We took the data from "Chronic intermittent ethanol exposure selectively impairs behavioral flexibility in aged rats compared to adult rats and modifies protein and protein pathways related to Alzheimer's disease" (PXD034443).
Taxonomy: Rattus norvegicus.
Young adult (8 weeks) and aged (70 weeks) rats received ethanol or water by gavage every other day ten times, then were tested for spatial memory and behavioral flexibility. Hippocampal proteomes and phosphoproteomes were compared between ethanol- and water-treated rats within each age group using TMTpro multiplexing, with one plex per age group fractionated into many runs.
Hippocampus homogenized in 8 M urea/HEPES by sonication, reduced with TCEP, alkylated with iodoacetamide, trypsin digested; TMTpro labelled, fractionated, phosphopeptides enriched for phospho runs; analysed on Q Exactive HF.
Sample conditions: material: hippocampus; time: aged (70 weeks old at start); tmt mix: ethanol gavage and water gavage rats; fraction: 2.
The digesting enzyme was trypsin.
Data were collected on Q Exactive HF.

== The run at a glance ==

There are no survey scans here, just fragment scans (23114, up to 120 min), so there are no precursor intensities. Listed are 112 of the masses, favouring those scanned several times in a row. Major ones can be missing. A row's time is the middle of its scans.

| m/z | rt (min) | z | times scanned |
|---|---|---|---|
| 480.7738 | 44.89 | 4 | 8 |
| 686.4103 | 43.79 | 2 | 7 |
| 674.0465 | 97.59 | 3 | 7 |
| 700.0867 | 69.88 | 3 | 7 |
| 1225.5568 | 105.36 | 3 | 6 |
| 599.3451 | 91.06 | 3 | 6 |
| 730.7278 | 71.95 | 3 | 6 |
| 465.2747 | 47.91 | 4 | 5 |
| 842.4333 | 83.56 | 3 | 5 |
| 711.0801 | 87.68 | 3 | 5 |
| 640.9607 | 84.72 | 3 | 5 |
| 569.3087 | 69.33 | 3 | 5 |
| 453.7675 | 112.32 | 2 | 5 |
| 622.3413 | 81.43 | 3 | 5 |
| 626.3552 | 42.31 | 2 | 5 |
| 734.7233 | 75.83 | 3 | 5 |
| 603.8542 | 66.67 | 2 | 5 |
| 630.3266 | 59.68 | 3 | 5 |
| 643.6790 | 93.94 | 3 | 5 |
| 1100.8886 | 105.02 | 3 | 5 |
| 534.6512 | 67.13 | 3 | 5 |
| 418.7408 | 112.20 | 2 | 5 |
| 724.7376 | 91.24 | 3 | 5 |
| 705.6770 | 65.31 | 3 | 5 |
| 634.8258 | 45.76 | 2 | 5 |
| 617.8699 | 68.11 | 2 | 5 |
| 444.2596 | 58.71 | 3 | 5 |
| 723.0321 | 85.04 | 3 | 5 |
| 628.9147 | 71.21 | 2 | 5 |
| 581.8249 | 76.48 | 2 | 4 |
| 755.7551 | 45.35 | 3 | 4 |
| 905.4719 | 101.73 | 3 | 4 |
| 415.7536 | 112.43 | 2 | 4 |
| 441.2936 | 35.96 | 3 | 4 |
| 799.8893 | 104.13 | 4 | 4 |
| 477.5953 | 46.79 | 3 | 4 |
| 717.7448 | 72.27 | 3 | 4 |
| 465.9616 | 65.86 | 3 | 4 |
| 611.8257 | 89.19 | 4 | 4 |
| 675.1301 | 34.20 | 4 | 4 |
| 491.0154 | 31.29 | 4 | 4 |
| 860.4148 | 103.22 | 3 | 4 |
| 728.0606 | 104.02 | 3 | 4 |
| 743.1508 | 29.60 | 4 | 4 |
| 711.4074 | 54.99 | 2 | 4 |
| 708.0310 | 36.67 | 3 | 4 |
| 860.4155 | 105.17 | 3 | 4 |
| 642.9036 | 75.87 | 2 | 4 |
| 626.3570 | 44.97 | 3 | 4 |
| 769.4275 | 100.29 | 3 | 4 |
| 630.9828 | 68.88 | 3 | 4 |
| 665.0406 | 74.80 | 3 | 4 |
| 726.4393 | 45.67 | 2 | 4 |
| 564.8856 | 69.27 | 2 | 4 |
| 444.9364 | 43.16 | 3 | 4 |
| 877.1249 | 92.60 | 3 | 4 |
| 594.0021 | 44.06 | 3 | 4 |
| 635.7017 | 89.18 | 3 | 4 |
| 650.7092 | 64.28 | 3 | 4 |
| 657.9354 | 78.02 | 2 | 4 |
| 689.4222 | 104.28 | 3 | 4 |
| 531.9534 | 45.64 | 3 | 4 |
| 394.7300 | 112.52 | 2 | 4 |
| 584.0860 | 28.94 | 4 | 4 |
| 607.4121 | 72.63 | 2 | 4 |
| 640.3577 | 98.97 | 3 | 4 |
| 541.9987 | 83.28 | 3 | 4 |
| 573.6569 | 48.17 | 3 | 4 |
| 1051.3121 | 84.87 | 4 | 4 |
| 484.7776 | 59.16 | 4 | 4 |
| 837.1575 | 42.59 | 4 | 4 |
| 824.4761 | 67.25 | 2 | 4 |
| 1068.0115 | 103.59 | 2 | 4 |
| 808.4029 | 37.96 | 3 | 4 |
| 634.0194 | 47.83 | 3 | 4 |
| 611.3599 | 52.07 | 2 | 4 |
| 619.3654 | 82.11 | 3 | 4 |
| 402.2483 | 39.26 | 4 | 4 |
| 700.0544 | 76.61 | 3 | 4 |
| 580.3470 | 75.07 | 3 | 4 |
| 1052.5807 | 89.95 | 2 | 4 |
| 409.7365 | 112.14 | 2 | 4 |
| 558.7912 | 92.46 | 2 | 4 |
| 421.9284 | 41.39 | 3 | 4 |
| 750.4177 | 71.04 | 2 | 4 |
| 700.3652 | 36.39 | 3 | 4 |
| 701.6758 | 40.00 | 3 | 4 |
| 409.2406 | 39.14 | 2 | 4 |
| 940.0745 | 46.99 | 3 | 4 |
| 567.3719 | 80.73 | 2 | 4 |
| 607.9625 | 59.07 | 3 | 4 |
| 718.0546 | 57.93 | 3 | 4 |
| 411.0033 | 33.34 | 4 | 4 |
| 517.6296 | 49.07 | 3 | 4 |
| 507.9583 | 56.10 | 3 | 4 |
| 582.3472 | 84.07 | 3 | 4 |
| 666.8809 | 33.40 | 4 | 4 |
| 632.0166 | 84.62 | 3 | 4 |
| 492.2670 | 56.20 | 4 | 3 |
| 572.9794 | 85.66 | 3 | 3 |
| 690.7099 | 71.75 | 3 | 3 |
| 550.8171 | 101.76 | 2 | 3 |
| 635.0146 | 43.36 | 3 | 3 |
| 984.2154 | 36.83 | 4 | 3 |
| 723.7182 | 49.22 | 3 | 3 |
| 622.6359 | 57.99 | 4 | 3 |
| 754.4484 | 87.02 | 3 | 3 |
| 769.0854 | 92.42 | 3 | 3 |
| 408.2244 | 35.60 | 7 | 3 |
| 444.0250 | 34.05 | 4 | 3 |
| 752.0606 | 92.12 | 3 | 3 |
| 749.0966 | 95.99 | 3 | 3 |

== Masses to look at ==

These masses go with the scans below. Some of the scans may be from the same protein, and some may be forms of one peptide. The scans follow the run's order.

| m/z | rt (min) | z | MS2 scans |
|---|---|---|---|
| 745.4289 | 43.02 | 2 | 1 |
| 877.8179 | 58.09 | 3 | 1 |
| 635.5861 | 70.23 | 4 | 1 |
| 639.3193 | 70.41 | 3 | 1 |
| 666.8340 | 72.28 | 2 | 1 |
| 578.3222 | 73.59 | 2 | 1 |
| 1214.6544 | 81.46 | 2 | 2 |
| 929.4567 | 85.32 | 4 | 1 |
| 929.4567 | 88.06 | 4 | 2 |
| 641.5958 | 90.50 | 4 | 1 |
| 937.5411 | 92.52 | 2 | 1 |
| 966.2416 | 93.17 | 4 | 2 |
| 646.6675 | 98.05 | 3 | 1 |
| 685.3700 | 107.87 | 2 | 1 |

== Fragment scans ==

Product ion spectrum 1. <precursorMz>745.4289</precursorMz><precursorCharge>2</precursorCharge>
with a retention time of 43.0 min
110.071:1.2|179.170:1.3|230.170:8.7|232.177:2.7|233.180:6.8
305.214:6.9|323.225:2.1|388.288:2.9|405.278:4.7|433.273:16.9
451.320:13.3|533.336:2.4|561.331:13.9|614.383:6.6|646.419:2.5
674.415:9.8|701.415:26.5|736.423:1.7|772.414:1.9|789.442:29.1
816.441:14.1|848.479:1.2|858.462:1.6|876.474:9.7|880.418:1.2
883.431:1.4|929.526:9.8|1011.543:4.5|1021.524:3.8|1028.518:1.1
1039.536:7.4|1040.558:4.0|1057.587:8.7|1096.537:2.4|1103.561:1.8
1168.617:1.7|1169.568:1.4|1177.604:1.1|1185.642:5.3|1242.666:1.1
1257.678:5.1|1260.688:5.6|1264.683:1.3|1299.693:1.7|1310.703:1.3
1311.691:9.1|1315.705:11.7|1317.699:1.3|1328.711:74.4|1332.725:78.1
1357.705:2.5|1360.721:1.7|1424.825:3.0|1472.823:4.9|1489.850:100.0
Fragment annotation: y1 (451.320) | y2 (614.383) | y3 (701.415) | y4 (816.441) | y5 (929.526) | y6 (1057.587) | b1 (433.273) | b2 (561.331) | b3 (674.415) | b4 (789.442) | b5 (876.474) | b6 (1039.536) | y6-NH3 (1040.558) | b4-NH3 (772.414) | b5-H2O (858.462) | b6-H2O (1021.524) | a1 (405.278) | a2 (533.336) | a3 (646.419) | a5 (848.479) | a6 (1011.543) | p-H2O²⁺ (736.423) | p (1489.850) | cleaved tag (305.214)
Plausible peptides:
1. [TMTpro]-QQLDSYK[TMTpro] | 99%
From: Ubiquitin-like modifier-activating enzyme 1 (Uba1, Q5U300)

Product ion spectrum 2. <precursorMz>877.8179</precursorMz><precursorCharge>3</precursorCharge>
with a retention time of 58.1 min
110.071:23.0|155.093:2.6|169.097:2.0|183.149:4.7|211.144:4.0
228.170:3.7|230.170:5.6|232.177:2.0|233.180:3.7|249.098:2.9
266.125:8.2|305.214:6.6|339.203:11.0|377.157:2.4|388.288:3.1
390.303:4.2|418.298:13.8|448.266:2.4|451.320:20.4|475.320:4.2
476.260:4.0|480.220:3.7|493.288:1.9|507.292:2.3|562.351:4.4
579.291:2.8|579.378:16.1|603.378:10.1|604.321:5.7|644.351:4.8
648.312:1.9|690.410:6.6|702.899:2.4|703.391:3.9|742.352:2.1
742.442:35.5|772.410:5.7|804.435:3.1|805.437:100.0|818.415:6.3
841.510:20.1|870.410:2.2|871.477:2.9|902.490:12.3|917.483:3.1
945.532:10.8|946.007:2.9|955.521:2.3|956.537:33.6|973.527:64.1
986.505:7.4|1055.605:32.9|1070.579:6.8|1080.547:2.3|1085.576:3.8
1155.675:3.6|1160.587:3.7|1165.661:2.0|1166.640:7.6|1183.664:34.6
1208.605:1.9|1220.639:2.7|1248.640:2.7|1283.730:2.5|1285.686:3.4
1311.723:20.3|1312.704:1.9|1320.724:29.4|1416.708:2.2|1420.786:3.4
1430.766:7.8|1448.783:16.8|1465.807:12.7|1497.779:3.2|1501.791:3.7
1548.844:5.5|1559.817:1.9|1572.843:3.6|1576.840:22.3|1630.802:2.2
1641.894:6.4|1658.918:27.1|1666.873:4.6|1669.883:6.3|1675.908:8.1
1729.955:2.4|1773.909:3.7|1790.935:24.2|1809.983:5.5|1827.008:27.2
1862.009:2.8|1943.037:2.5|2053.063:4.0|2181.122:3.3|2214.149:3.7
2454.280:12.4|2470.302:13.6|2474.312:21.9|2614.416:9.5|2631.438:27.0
Fragment annotation: y1 (451.320) | y2 (579.378) | y3 (742.442) | y4 (841.510) | y5 (956.537) | y6 (1055.605) | y8 (1320.724) | y11 (1658.918) | y12 (1729.955) | y13 (1827.008) | y17 (2214.149) | b1 (418.298) | b2 (475.320) | b3 (603.378) | b4 (690.410) | b5 (805.437) | b6 (902.490) | b7 (973.527) | b8 (1070.579) | b9 (1183.664) | b10 (1311.723) | b11 (1448.783) | b12 (1576.840) | b13 (1675.908) | b14 (1790.935) | b16 (2053.063) | b17 (2181.122) | y2-NH3 (562.351) | y11-NH3 (1641.894) | y13-NH3 (1809.983) | b7-H2O (955.521) | b9-H2O (1165.661) | b9-NH3 (1166.640) | b11-H2O (1430.766) | b12-NH3 (1559.817) | b14-NH3 (1773.909) | a1 (390.303) | a7 (945.532) | a9 (1155.675) | a10 (1283.730) | a11 (1420.786) | a12 (1548.844) | p (2631.438) | internal PA (169.097) | internal PL-CO (183.149) | internal PL (211.144) | internal QH (266.125) | internal PLQ (339.203) | internal PLQH (476.260) | internal HQVD (480.220) | internal PAPLQ (507.292) | internal PLQHQ (604.321) | internal PAPLQH (644.351) | internal PLQHQV (703.391) | Imm-H (110.071) | cleaved tag (305.214)
Plausible peptides:
1. [TMTpro]-LGQSDPAPLQHQVDVYQK[TMTpro] | 99%
From: Transketolase (Tkt, P50137)

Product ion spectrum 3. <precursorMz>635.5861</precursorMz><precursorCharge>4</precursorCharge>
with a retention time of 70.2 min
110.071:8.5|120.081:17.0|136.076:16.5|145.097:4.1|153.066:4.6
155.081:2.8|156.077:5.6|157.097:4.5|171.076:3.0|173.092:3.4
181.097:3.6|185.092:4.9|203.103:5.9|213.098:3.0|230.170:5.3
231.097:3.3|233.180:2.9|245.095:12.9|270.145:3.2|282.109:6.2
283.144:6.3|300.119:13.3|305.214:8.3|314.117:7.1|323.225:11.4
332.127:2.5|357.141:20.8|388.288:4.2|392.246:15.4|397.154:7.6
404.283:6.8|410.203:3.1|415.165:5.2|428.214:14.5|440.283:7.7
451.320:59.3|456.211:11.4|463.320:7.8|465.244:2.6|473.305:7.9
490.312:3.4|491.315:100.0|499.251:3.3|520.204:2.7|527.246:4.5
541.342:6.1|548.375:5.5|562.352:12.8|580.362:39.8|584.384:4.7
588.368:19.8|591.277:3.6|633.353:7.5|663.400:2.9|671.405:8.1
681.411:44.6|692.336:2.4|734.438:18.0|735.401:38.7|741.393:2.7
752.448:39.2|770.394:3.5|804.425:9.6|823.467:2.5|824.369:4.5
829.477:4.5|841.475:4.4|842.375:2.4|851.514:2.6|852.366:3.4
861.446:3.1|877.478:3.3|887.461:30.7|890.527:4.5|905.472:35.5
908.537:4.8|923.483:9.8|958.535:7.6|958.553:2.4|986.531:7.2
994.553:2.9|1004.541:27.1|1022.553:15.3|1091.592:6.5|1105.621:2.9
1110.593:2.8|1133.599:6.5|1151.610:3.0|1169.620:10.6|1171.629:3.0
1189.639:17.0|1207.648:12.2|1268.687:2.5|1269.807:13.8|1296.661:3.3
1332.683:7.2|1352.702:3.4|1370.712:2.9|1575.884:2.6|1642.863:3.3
Fragment annotation: y1 (451.320) | y2 (580.362) | y3 (681.411) | y4 (752.448) | y5 (851.514) | y6 (908.537) | y8 (1110.593) | y9 (1207.648) | y10 (1370.712) | b1 (392.246) | b2 (491.315) | b3 (588.368) | b4 (735.401) | b6 (923.483) | b7 (1022.553) | b8 (1169.620) | b9 (1332.683) | y2-H2O (562.352) | y3-H2O (663.400) | y4-H2O (734.438) | y6-H2O (890.527) | y9-H2O (1189.639) | y10-H2O (1352.702) | b2-H2O (473.305) | b4-CH4SO (671.405) | b5-H2O (804.425) | b6-H2O (905.472) | b7-CH4SO (958.553) | b7-H2O (1004.541) | b8-CH4SO (1105.621) | b8-H2O (1151.610) | b9-CH4SO (1268.687) | a2 (463.320) | a7 (994.553) | internal AT-CO (145.097) | internal AT-H2O (155.081) | internal GV (157.097) | internal AT (173.092) | internal PS (185.092) | internal TE-CO (203.103) | internal TE (231.097) | internal PM[Oxidation] (245.095) | internal PSD-H2O (282.109) | internal PSD (300.119) | internal PM[Oxidation]S-H2O (314.117) | internal PM[Oxidation]S (332.127) | internal PSDG (357.141) | internal PSDGV (456.211) | internal PSDGVA (527.246) | Imm-F (120.081) | Imm-Y (136.076) | cleaved tag (305.214)
Plausible peptides:
1. [TMTpro]-SVPM[Oxidation]STVFYPSDGVATEK[TMTpro] | 99%
From: Transketolase (Tkt, P50137)

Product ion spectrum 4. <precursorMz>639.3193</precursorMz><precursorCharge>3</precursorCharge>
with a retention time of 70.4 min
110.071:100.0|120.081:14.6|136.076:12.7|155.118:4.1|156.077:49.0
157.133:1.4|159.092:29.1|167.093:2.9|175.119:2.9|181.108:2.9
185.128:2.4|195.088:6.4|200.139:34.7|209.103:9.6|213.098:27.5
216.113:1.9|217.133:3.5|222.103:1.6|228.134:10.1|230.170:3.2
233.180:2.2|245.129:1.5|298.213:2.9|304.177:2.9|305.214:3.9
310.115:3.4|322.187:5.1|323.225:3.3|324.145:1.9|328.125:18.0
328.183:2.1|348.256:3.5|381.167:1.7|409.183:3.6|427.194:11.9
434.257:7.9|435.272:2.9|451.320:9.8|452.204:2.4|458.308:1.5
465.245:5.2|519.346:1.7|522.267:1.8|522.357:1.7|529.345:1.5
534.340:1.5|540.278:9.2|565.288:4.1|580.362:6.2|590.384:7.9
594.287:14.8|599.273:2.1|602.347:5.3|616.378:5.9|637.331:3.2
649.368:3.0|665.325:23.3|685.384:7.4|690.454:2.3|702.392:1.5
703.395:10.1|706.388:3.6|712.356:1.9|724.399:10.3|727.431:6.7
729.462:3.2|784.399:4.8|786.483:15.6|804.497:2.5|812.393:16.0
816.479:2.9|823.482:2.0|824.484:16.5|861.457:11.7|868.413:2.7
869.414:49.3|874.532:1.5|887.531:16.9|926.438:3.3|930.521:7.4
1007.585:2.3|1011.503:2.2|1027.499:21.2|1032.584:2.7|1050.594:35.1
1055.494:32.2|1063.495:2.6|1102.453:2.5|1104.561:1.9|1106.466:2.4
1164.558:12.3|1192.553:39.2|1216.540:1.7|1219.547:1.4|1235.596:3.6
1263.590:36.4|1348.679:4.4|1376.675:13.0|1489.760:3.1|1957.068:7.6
Fragment annotation: y1 (156.077) | y2 (213.098) | y3 (328.125) | y4 (427.194) | y5 (540.278) | y7 (724.399) | y8 (861.457) | y10 (1104.561) | b1 (465.245) | b2 (594.287) | b3 (665.325) | b4 (812.393) | b5 (869.414) | b6 (1055.494) | b7 (1192.553) | b8 (1263.590) | b9 (1376.675) | b10 (1489.760) | y2-H2O (195.088) | y3-H2O (310.115) | y4-H2O (409.183) | y5-H2O (522.267) | y7-H2O (706.388) | a3 (637.331) | a4 (784.399) | a6 (1027.499) | a7 (1164.558) | a8 (1235.596) | a9 (1348.679) | internal AI-CO (157.133) | internal HA-CO (181.108) | internal AI (185.128) | internal HA (209.103) | internal AII (298.213) | internal HAI (322.187) | internal WH (324.145) | internal GWH (381.167) | internal HAII (435.272) | internal GWHA (452.204) | Imm-H (110.071) | Imm-F (120.081) | Imm-W (159.092) | cleaved tag (305.214)
Plausible peptides:
1. [TMTpro]-C[Carbamidomethyl]EAFGWHAIIVDGH | 99%
From: Transketolase (Tkt, P50137)

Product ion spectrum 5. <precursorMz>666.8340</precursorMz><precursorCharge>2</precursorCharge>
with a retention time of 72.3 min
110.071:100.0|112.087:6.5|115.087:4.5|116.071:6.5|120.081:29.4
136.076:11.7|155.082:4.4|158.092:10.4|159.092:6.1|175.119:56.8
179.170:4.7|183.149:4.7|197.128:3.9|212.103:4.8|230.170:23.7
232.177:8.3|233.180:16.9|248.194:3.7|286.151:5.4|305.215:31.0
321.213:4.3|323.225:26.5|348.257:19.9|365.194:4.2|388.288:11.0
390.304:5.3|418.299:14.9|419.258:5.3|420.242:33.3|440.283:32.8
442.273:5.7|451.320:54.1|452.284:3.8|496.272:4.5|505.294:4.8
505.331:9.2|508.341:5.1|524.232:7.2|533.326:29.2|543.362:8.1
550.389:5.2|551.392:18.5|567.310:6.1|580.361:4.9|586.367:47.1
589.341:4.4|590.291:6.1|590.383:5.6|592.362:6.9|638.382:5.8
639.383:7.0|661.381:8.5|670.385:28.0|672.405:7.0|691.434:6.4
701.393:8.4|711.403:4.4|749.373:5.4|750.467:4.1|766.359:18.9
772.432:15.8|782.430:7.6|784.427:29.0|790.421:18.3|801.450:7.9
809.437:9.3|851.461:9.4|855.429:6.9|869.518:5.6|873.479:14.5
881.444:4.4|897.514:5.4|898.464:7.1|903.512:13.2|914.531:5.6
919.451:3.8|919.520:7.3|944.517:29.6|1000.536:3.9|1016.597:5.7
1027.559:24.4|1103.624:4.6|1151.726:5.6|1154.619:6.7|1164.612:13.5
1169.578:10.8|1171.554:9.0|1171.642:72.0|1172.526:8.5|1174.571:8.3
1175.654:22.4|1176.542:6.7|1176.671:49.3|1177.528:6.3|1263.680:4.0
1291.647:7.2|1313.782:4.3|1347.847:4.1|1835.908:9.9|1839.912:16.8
Fragment annotation: none
Plausible peptides: none found
Seems to contain ions of: [TMTpro]-NIEEILAAR, 2+, precursor 666.89. Ions: y1 (175.119) | y5 (543.362) | b3 (661.381) | y6 (672.405) | b4 (790.421) | y7 (801.450) | b5 (903.512) | y8 (914.531) | b6 (1016.597)

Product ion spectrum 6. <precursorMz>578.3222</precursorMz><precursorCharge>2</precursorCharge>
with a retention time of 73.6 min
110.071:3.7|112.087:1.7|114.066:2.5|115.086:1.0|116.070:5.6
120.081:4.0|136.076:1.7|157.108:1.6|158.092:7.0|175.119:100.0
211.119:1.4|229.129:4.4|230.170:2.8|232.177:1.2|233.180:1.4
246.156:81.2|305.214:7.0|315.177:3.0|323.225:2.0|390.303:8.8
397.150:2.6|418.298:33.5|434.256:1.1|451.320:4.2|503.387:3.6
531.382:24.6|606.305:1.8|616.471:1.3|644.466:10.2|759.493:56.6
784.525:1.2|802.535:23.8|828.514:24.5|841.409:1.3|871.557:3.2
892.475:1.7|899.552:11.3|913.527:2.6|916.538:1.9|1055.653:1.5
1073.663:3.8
Fragment annotation: y1 (175.119) | y2 (246.156) | y3 (397.150) | b1 (418.298) | b2 (531.382) | b3 (644.466) | b4 (759.493) | y1-H2O (157.108) | y1-NH3 (158.092) | y2-NH3 (229.129) | b5-H2O (892.475) | a1 (390.303) | a2 (503.387) | a3 (616.471) | Imm-R-NH3 (112.087) | cleaved tag (305.214)
Plausible peptides:
1. [TMTpro]-LILDC[Trioxidation]AR | 90%
From: Transketolase (Tkt, P50137)

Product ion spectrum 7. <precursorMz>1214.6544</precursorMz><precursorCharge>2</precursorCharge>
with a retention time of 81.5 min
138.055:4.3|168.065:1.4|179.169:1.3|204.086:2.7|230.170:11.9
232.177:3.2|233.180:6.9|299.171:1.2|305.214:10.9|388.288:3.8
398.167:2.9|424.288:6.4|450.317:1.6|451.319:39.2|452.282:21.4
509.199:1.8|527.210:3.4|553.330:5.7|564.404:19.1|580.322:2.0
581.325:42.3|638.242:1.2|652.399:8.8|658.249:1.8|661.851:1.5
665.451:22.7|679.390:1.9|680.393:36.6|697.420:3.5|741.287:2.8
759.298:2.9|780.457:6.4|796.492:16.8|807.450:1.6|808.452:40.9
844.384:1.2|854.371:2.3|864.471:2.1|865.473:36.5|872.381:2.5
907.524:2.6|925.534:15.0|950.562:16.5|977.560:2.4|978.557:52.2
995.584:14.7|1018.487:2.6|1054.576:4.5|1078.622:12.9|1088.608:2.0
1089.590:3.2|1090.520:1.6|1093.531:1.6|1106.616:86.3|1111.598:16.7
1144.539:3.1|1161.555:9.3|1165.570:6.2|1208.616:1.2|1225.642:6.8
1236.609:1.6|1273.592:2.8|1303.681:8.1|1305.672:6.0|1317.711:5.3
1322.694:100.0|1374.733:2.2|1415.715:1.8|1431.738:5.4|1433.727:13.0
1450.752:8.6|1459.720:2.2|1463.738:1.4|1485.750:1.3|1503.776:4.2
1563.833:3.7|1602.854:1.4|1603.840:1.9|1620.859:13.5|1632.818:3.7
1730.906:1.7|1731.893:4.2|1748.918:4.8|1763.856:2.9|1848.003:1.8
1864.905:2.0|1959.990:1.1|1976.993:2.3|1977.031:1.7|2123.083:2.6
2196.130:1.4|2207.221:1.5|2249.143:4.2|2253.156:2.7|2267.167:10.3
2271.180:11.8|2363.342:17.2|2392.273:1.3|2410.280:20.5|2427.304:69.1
Fragment annotation: y1 (451.319) | y2 (564.404) | y3 (665.451) | y4 (796.492) | y5 (925.534) | y6 (1054.576) | y7 (1111.598) | y8 (1225.642) | y9 (1322.694) | y9²⁺ (661.851) | y10 (1450.752) | y11 (1563.833) | y12 (1620.859) | y13 (1748.918) | y15 (1977.031) | b1 (452.282) | b2 (581.325) | b3 (680.393) | b4 (808.452) | b5 (865.473) | b6 (978.557) | b7 (1106.616) | b9 (1317.711) | b10 (1374.733) | b11 (1503.776) | b12 (1632.818) | b13 (1763.856) | b14 (1864.905) | y5-H2O (907.524) | y8-NH3 (1208.616) | y9-NH3 (1305.672) | y10-NH3 (1433.727) | y12-H2O (1602.854) | y12-NH3 (1603.840) | y13-H2O (1730.906) | y13-NH3 (1731.893) | b7-H2O (1088.608) | b7-NH3 (1089.590) | b15-H2O (1959.990) | a1 (424.288) | a2 (553.330) | a3 (652.399) | a4 (780.457) | a6 (950.562) | a7 (1078.622) | internal QGL (299.171) | internal PNGE (398.167) | internal PNGEE (527.210) | internal PNGEEM (658.249) | cleaved tag (305.214)
Plausible peptides:
1. [TMTpro]-FEVQGLQPNGEEMTLK[TMTpro] | 99%
From: Ubiquitin-like modifier-activating enzyme 1 (Uba1, Q5U300)

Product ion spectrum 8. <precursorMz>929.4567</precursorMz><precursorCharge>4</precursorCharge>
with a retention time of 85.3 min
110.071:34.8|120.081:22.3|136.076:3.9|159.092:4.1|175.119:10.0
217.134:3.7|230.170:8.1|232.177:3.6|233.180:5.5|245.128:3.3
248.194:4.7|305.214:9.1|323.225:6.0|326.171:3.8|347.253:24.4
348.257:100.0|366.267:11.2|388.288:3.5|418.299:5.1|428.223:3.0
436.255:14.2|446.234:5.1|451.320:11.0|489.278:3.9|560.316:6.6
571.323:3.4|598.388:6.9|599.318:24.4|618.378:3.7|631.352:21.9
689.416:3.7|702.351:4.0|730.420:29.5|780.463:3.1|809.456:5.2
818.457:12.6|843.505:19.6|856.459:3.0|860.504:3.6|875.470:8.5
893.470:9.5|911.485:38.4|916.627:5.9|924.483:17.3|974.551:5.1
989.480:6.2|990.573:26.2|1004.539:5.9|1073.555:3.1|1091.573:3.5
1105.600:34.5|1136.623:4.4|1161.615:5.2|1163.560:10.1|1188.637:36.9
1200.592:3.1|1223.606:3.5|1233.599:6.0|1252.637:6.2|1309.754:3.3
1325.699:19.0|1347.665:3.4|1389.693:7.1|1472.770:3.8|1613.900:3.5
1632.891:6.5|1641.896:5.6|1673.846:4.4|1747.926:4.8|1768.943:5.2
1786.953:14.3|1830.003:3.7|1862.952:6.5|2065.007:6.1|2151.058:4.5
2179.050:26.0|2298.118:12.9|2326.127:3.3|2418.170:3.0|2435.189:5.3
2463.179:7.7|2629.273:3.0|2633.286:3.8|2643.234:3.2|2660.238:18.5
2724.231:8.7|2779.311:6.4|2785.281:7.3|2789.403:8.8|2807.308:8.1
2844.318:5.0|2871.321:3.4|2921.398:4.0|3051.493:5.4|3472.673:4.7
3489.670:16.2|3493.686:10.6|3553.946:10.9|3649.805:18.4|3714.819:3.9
Fragment annotation: y1 (175.119) | y4 (489.278) | y5 (560.316) | y6 (631.352) | y7 (730.420) | y8 (843.505) | y9 (990.573) | y10 (1105.600) | y11 (1252.637) | y12 (1389.693) | b1 (436.255) | b2 (599.318) | b4 (809.456) | b5 (924.483) | b7 (1200.592) | b8 (1632.891) | b9 (1747.926) | b10 (1862.952) | b12 (2065.007) | b13 (2179.050) | b14 (2326.127) | b14²⁺ (1163.560) | b15 (2463.179) | y11-CH4SO (1188.637) | y12-CH4SO (1325.699) | y13-CH4SO (1472.770) | y15-CH4SO (1673.846) | b19-CH4SO (2921.398) | a2 (571.323) | a13 (2151.058) | a14 (2298.118) | a15 (2435.189) | p (3714.819) | internal PID (326.171) | Imm-H (110.071) | Imm-F (120.081) | Imm-Y (136.076) | cleaved tag (305.214)
Plausible peptides:
1. [TMTpro]-MYPIDFEK[TMTpro]DDDSNFHM[Oxidation]DFIVAASNLR | 99%
From: Ubiquitin-like modifier-activating enzyme 1 (Uba1, Q5U300)

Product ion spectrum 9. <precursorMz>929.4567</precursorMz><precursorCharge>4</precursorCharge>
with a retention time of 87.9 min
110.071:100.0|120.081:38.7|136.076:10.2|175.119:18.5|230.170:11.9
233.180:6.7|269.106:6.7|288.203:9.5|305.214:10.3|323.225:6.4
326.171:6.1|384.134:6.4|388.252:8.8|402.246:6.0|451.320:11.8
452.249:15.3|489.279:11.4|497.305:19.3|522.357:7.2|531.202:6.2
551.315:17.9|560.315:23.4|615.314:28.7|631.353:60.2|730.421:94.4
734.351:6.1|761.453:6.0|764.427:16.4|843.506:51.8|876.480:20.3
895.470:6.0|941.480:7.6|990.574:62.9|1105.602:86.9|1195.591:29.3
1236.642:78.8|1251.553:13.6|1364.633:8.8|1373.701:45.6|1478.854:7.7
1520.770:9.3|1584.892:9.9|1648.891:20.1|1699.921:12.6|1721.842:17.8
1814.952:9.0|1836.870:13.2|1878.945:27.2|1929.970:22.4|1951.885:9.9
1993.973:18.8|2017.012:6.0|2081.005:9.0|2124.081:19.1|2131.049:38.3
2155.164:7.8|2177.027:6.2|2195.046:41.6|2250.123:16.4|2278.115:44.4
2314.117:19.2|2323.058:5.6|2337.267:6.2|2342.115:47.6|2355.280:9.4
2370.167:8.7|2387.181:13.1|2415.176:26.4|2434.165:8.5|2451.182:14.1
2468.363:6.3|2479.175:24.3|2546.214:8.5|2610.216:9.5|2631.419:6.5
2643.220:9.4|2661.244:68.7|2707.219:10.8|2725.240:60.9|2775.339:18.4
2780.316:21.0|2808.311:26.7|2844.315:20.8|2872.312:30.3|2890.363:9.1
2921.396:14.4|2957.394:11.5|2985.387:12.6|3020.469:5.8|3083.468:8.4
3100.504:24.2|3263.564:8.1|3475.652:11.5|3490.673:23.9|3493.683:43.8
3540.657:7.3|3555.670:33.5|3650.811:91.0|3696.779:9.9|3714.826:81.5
Same precursor as scan 8, but 3 min later. A modification may sit on another residue here, which would move the fragments between the two sites. The peaks in common include scan 8's y1, y4, y5, y6, y7, y8, y9 and y10.
Fragment annotation: y1 (175.119) | y2 (288.203) | y3 (402.246) | y4 (489.279) | y5 (560.315) | y6 (631.353) | y7 (730.421) | y8 (843.506) | y9 (990.574) | y10 (1105.602) | y11 (1236.642) | y12 (1373.701) | y13 (1520.770) | y15 (1721.842) | y16 (1836.870) | y17 (1951.885) | y21 (2775.339) | y22 (2890.363) | y24 (3100.504) | y25 (3263.564) | b1 (452.249) | b2 (615.314) | b8 (1648.891) | b10 (1878.945) | b11 (1993.973) | b12 (2081.005) | b13 (2195.046) | b14 (2342.115) | b15 (2479.175) | b16 (2610.216) | b17 (2725.240) | b18 (2872.312) | b19 (2985.387) | y24-NH3 (3083.468) | b2-CH4SO (551.315) | b4-CH4SO (761.453) | b5-CH4SO (876.480) | b8-CH4SO (1584.892) | b9-CH4SO (1699.921) | b10-CH4SO (1814.952) | b11-CH4SO (1929.970) | b12-CH4SO (2017.012) | b13-CH4SO (2131.049) | b13-H2O (2177.027) | b14-CH4SO (2278.115) | b15-CH4SO (2415.176) | b16-CH4SO (2546.214) | b17-CH4SO (2661.244) | b17-H2O (2707.219) | b18-CH4SO (2808.311) | b19-CH4SO (2921.396) | b20-CH4SO (3020.469) | a14 (2314.117) | a15 (2451.182) | a18 (2844.315) | a19 (2957.394) | p (3714.826) | internal HM (269.106) | internal PID (326.171) | internal HMD (384.134) | internal FHMD (531.202) | Imm-H (110.071) | Imm-F (120.081) | Imm-Y (136.076) | cleaved tag (305.214)
Plausible peptides:
1. [TMTpro]-M[Oxidation]YPIDFEK[TMTpro]DDDSNFHMDFIVAASNLR | 99%
From: Ubiquitin-like modifier-activating enzyme 1 (Uba1, Q5U300)

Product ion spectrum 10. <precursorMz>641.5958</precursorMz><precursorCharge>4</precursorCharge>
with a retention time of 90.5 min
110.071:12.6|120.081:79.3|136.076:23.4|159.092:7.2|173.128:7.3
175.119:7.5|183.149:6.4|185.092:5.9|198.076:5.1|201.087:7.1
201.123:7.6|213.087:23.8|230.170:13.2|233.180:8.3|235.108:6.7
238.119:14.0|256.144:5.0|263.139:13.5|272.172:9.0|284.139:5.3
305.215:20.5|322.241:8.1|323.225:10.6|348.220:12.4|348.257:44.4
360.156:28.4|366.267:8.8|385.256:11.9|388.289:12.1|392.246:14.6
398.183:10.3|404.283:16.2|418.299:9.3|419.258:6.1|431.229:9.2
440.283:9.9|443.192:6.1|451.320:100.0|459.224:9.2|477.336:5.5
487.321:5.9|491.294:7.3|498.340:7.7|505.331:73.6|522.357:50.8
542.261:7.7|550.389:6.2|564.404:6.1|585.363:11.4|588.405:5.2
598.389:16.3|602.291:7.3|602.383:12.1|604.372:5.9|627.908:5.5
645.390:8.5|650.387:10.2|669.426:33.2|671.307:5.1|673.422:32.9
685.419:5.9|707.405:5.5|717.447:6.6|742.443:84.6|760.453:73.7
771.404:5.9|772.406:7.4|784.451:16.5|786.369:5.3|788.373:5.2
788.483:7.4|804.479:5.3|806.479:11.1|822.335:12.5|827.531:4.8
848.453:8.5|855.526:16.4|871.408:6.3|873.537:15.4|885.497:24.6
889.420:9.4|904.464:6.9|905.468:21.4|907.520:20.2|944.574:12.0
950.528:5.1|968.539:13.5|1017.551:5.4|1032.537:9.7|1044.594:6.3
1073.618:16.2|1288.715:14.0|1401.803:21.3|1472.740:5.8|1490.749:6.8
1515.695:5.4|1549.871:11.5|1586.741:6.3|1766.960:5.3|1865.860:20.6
Fragment annotation: y1 (451.320) | y2 (522.357) | y3 (669.426) | y4 (784.451) | y5 (885.497) | y6 (1032.537) | y10 (1490.749) | b1 (392.246) | b2 (505.331) | b3 (602.383) | b4 (673.422) | b5 (760.453) | b6 (873.537) | b7 (944.574) | b8 (1073.618) | y6-CH4SO (968.539) | y10-H2O (1472.740) | b2-H2O (487.321) | b5-H2O (742.443) | b6-H2O (855.526) | a2 (477.336) | internal SL-CO (173.128) | internal PD-CO (185.092) | internal AE (201.087) | internal SL (201.123) | internal PD (213.087) | internal PDF (360.156) | internal PDFV (459.224) | Imm-F (120.081) | cleaved tag (305.215)
Plausible peptides:
1. [TMTpro]-SLPASLAEPDFVM[Oxidation]TDFAK[TMTpro] | 99%
From: Ubiquitin-like modifier-activating enzyme 1 (Uba1, Q5U300)

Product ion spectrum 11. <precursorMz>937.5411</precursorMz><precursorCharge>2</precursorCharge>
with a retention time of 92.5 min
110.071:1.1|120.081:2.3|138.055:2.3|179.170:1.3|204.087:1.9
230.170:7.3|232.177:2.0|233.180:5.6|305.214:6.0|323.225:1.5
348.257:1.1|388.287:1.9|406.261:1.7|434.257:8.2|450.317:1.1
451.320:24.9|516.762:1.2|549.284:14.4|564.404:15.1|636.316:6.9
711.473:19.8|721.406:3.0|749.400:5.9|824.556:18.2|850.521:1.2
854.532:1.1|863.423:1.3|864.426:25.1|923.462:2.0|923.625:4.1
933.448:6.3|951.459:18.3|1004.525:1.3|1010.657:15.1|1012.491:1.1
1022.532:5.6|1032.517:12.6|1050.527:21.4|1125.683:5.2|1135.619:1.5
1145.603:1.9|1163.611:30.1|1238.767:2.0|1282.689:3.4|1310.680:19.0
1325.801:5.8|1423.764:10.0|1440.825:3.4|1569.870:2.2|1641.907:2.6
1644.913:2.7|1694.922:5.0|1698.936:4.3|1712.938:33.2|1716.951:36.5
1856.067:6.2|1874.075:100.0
Fragment annotation: y1 (451.320) | y2 (564.404) | y3 (711.473) | y4 (824.556) | y5 (923.625) | y6 (1010.657) | y7 (1125.683) | y8 (1238.767) | y9 (1325.801) | y10 (1440.825) | b1 (434.257) | b2 (549.284) | b3 (636.316) | b4 (749.400) | b5 (864.426) | b6 (951.459) | b7 (1050.527) | b8 (1163.611) | b9 (1310.680) | b10 (1423.764) | b6-H2O (933.448) | b7-H2O (1032.517) | b8-H2O (1145.603) | a1 (406.261) | a4 (721.406) | a6 (923.462) | a7 (1022.532) | a8 (1135.619) | a9 (1282.689) | p (1874.075) | Imm-F (120.081) | cleaved tag (305.214)
Plausible peptides:
1. [TMTpro]-EDSLDSVLFLK[TMTpro] | 99%
From: Cullin-4A (Cul4a, B2RYJ3)

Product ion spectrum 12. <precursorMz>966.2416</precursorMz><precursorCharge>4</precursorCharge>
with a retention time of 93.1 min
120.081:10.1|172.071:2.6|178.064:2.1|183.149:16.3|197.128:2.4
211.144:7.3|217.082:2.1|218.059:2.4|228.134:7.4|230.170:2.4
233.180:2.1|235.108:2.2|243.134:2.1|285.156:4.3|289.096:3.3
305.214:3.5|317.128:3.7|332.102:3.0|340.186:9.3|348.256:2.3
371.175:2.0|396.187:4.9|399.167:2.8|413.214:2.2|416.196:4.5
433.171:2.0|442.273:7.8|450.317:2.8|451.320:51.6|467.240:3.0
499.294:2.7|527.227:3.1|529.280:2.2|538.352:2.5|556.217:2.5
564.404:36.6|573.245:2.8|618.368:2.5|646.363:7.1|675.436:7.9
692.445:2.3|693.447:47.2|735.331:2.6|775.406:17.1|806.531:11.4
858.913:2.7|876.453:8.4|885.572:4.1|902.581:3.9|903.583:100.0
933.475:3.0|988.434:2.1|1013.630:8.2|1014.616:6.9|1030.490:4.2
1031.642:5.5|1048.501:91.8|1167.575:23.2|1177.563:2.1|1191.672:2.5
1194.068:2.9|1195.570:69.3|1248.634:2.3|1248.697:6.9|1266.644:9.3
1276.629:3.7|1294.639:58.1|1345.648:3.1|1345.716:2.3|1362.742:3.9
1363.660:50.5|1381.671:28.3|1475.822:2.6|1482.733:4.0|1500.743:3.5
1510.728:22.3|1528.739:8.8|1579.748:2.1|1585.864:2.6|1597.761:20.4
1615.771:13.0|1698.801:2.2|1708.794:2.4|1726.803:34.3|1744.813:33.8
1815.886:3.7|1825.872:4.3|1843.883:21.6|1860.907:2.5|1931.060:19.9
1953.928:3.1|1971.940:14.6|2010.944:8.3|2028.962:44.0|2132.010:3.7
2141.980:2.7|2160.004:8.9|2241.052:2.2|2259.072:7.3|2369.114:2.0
Fragment annotation: y1 (451.320) | y2 (564.404) | y3 (693.447) | y4 (806.531) | y5 (903.583) | y6 (1031.642) | y7 (1191.672) | y8 (1248.697) | y9 (1362.742) | y10 (1475.822) | b1 (442.273) | b2 (499.294) | b3 (646.363) | b4 (775.406) | b5 (876.453) | b6 (933.475) | b6²⁺ (467.240) | b7 (1048.501) | b8 (1195.570) | b9 (1294.639) | b10 (1381.671) | b11 (1528.739) | b12 (1615.771) | b13 (1744.813) | b14 (1843.883) | b15 (1971.940) | b16 (2028.962) | b17 (2160.004) | b18 (2259.072) | b19²⁺ (1194.068) | y3-H2O (675.436) | y5-H2O (885.572) | y6-H2O (1013.630) | y6-NH3 (1014.616) | y9-NH3 (1345.716) | y11-H2O (1585.864) | b7-H2O (1030.490) | b8-H2O (1177.563) | b9-H2O (1276.629) | b10-H2O (1363.660) | b11-H2O (1510.728) | b12-H2O (1597.761) | b13-H2O (1726.803) | b14-H2O (1825.872) | b15-H2O (1953.928) | b16-H2O (2010.944) | b17-H2O (2141.980) | b18-H2O (2241.052) | b19-H2O (2369.114) | a3 (618.368) | a8 (1167.575) | a9 (1266.644) | a11 (1500.743) | a14 (1815.886) | a17 (2132.010) | internal NG (172.071) | internal PI-CO (183.149) | internal PI (211.144) | internal SE (217.082) | internal GC[Carbamidomethyl] (218.059) | internal VQ (228.134) | internal SF (235.108) | internal IE (243.134) | internal VQG (285.156) | internal C[Carbamidomethyl]Q (289.096) | internal QGM (317.128) | internal NGC[Carbamidomethyl] (332.102) | internal PIE (340.186) | internal QLNG (413.214) | internal VQGM (416.196) | Imm-F (120.081) | cleaved tag (305.214)
Plausible peptides:
1. [TMTpro]-HGFETGDFVSFSEVQGMVQLNGC[Carbamidomethyl]QPIEIK[TMTpro] | 99%
From: Ubiquitin-like modifier-activating enzyme 1 (Uba1, Q5U300)

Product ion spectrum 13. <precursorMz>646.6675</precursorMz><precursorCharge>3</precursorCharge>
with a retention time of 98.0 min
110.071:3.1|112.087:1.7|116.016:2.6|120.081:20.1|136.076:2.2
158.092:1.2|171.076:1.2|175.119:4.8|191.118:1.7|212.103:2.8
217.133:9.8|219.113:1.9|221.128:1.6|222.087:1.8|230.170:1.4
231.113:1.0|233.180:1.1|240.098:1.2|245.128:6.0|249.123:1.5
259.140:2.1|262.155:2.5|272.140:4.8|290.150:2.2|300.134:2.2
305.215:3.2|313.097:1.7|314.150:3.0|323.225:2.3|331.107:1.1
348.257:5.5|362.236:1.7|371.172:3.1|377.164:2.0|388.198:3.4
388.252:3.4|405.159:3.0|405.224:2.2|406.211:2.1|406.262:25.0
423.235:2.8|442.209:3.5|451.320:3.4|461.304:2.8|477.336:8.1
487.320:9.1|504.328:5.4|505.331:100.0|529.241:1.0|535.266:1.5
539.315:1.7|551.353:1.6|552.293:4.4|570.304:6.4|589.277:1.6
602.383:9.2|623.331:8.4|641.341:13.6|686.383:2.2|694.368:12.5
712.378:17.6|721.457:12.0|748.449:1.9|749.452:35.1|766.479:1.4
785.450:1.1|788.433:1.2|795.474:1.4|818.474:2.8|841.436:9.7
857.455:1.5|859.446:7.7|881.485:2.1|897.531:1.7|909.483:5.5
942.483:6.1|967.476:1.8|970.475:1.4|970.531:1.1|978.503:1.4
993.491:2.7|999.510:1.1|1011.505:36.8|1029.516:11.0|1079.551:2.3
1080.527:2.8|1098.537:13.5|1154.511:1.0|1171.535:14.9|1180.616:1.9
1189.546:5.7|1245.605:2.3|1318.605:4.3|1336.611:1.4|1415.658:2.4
Fragment annotation: none
Plausible peptides: unknown

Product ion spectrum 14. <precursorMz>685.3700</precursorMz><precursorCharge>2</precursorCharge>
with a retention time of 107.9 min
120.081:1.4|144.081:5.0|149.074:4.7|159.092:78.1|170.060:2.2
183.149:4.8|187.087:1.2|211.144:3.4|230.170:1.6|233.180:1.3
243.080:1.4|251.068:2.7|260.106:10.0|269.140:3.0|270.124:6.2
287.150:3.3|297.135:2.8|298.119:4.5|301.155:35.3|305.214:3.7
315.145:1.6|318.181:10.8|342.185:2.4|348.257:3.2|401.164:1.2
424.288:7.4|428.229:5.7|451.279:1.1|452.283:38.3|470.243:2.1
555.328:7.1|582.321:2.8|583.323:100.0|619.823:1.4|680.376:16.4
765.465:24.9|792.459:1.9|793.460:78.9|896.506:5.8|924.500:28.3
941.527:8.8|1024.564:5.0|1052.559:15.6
Fragment annotation: y2 (318.181) | b1 (452.283) | b2 (583.323) | b3 (680.376) | b4 (793.460) | b5 (924.500) | b6 (1052.559) | y3-H2O (428.229) | a1 (424.288) | a2 (555.328) | a4 (765.465) | a5 (896.506) | a6 (1024.564) | internal PI-CO (183.149) | internal PI (211.144) | internal MQ (260.106) | internal QW-CO (287.150) | internal QW (315.145) | internal MPI (342.185) | internal PIMQ (470.243) | Imm-F (120.081) | Imm-W (159.092) | cleaved tag (305.214)
Plausible peptides:
1. [TMTpro]-FMPIMQWL | 99%
From: Ubiquitin-like modifier-activating enzyme 1 (Uba1, Q5U300)

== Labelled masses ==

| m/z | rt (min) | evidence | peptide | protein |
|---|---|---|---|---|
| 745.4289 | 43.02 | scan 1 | [TMTpro]-QQLDSYK[TMTpro] | Uba1 |
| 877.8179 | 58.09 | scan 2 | [TMTpro]-LGQSDPAPLQHQVDVYQK[TMTpro] | Tkt |
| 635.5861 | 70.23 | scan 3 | [TMTpro]-SVPM[Oxidation]STVFYPSDGVATEK[TMTpro] | Tkt |
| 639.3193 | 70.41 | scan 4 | [TMTpro]-C[Carbamidomethyl]EAFGWHAIIVDGH | Tkt |
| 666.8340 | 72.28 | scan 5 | unknown | - |
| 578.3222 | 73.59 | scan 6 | [TMTpro]-LILDC[Trioxidation]AR | Tkt |
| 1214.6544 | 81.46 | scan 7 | [TMTpro]-FEVQGLQPNGEEMTLK[TMTpro] | Uba1 |
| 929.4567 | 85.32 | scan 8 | [TMTpro]-MYPIDFEK[TMTpro]DDDSNFHM[Oxidation]DFIVAASNLR | Uba1 |
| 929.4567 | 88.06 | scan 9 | [TMTpro]-M[Oxidation]YPIDFEK[TMTpro]DDDSNFHMDFIVAASNLR | Uba1 |
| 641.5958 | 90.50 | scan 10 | [TMTpro]-SLPASLAEPDFVM[Oxidation]TDFAK[TMTpro] | Uba1 |
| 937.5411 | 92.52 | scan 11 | [TMTpro]-EDSLDSVLFLK[TMTpro] | Cul4a |
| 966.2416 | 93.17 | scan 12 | [TMTpro]-HGFETGDFVSFSEVQGMVQLNGC[Carbamidomethyl]QPIEIK[TMTpro] | Uba1 |
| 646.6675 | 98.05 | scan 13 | unknown | - |
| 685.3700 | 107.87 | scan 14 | [TMTpro]-FMPIMQWL | Uba1 |

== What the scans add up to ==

- Scans 1, 7, 8, 9, 10, 12 and 14: 6 peptides of Ubiquitin-like modifier-activating enzyme 1 (Uba1, Q5U300). These scans cover residues 240-268, 305-322, 417-424, 844-869, 917-923 and 958-973 of its 1058 residues.
- Scans 2, 3, 4 and 6: 4 peptides of Transketolase (Tkt, P50137). These scans cover residues 187-204, 206-219, 439-456 and 544-550 of its 623 residues.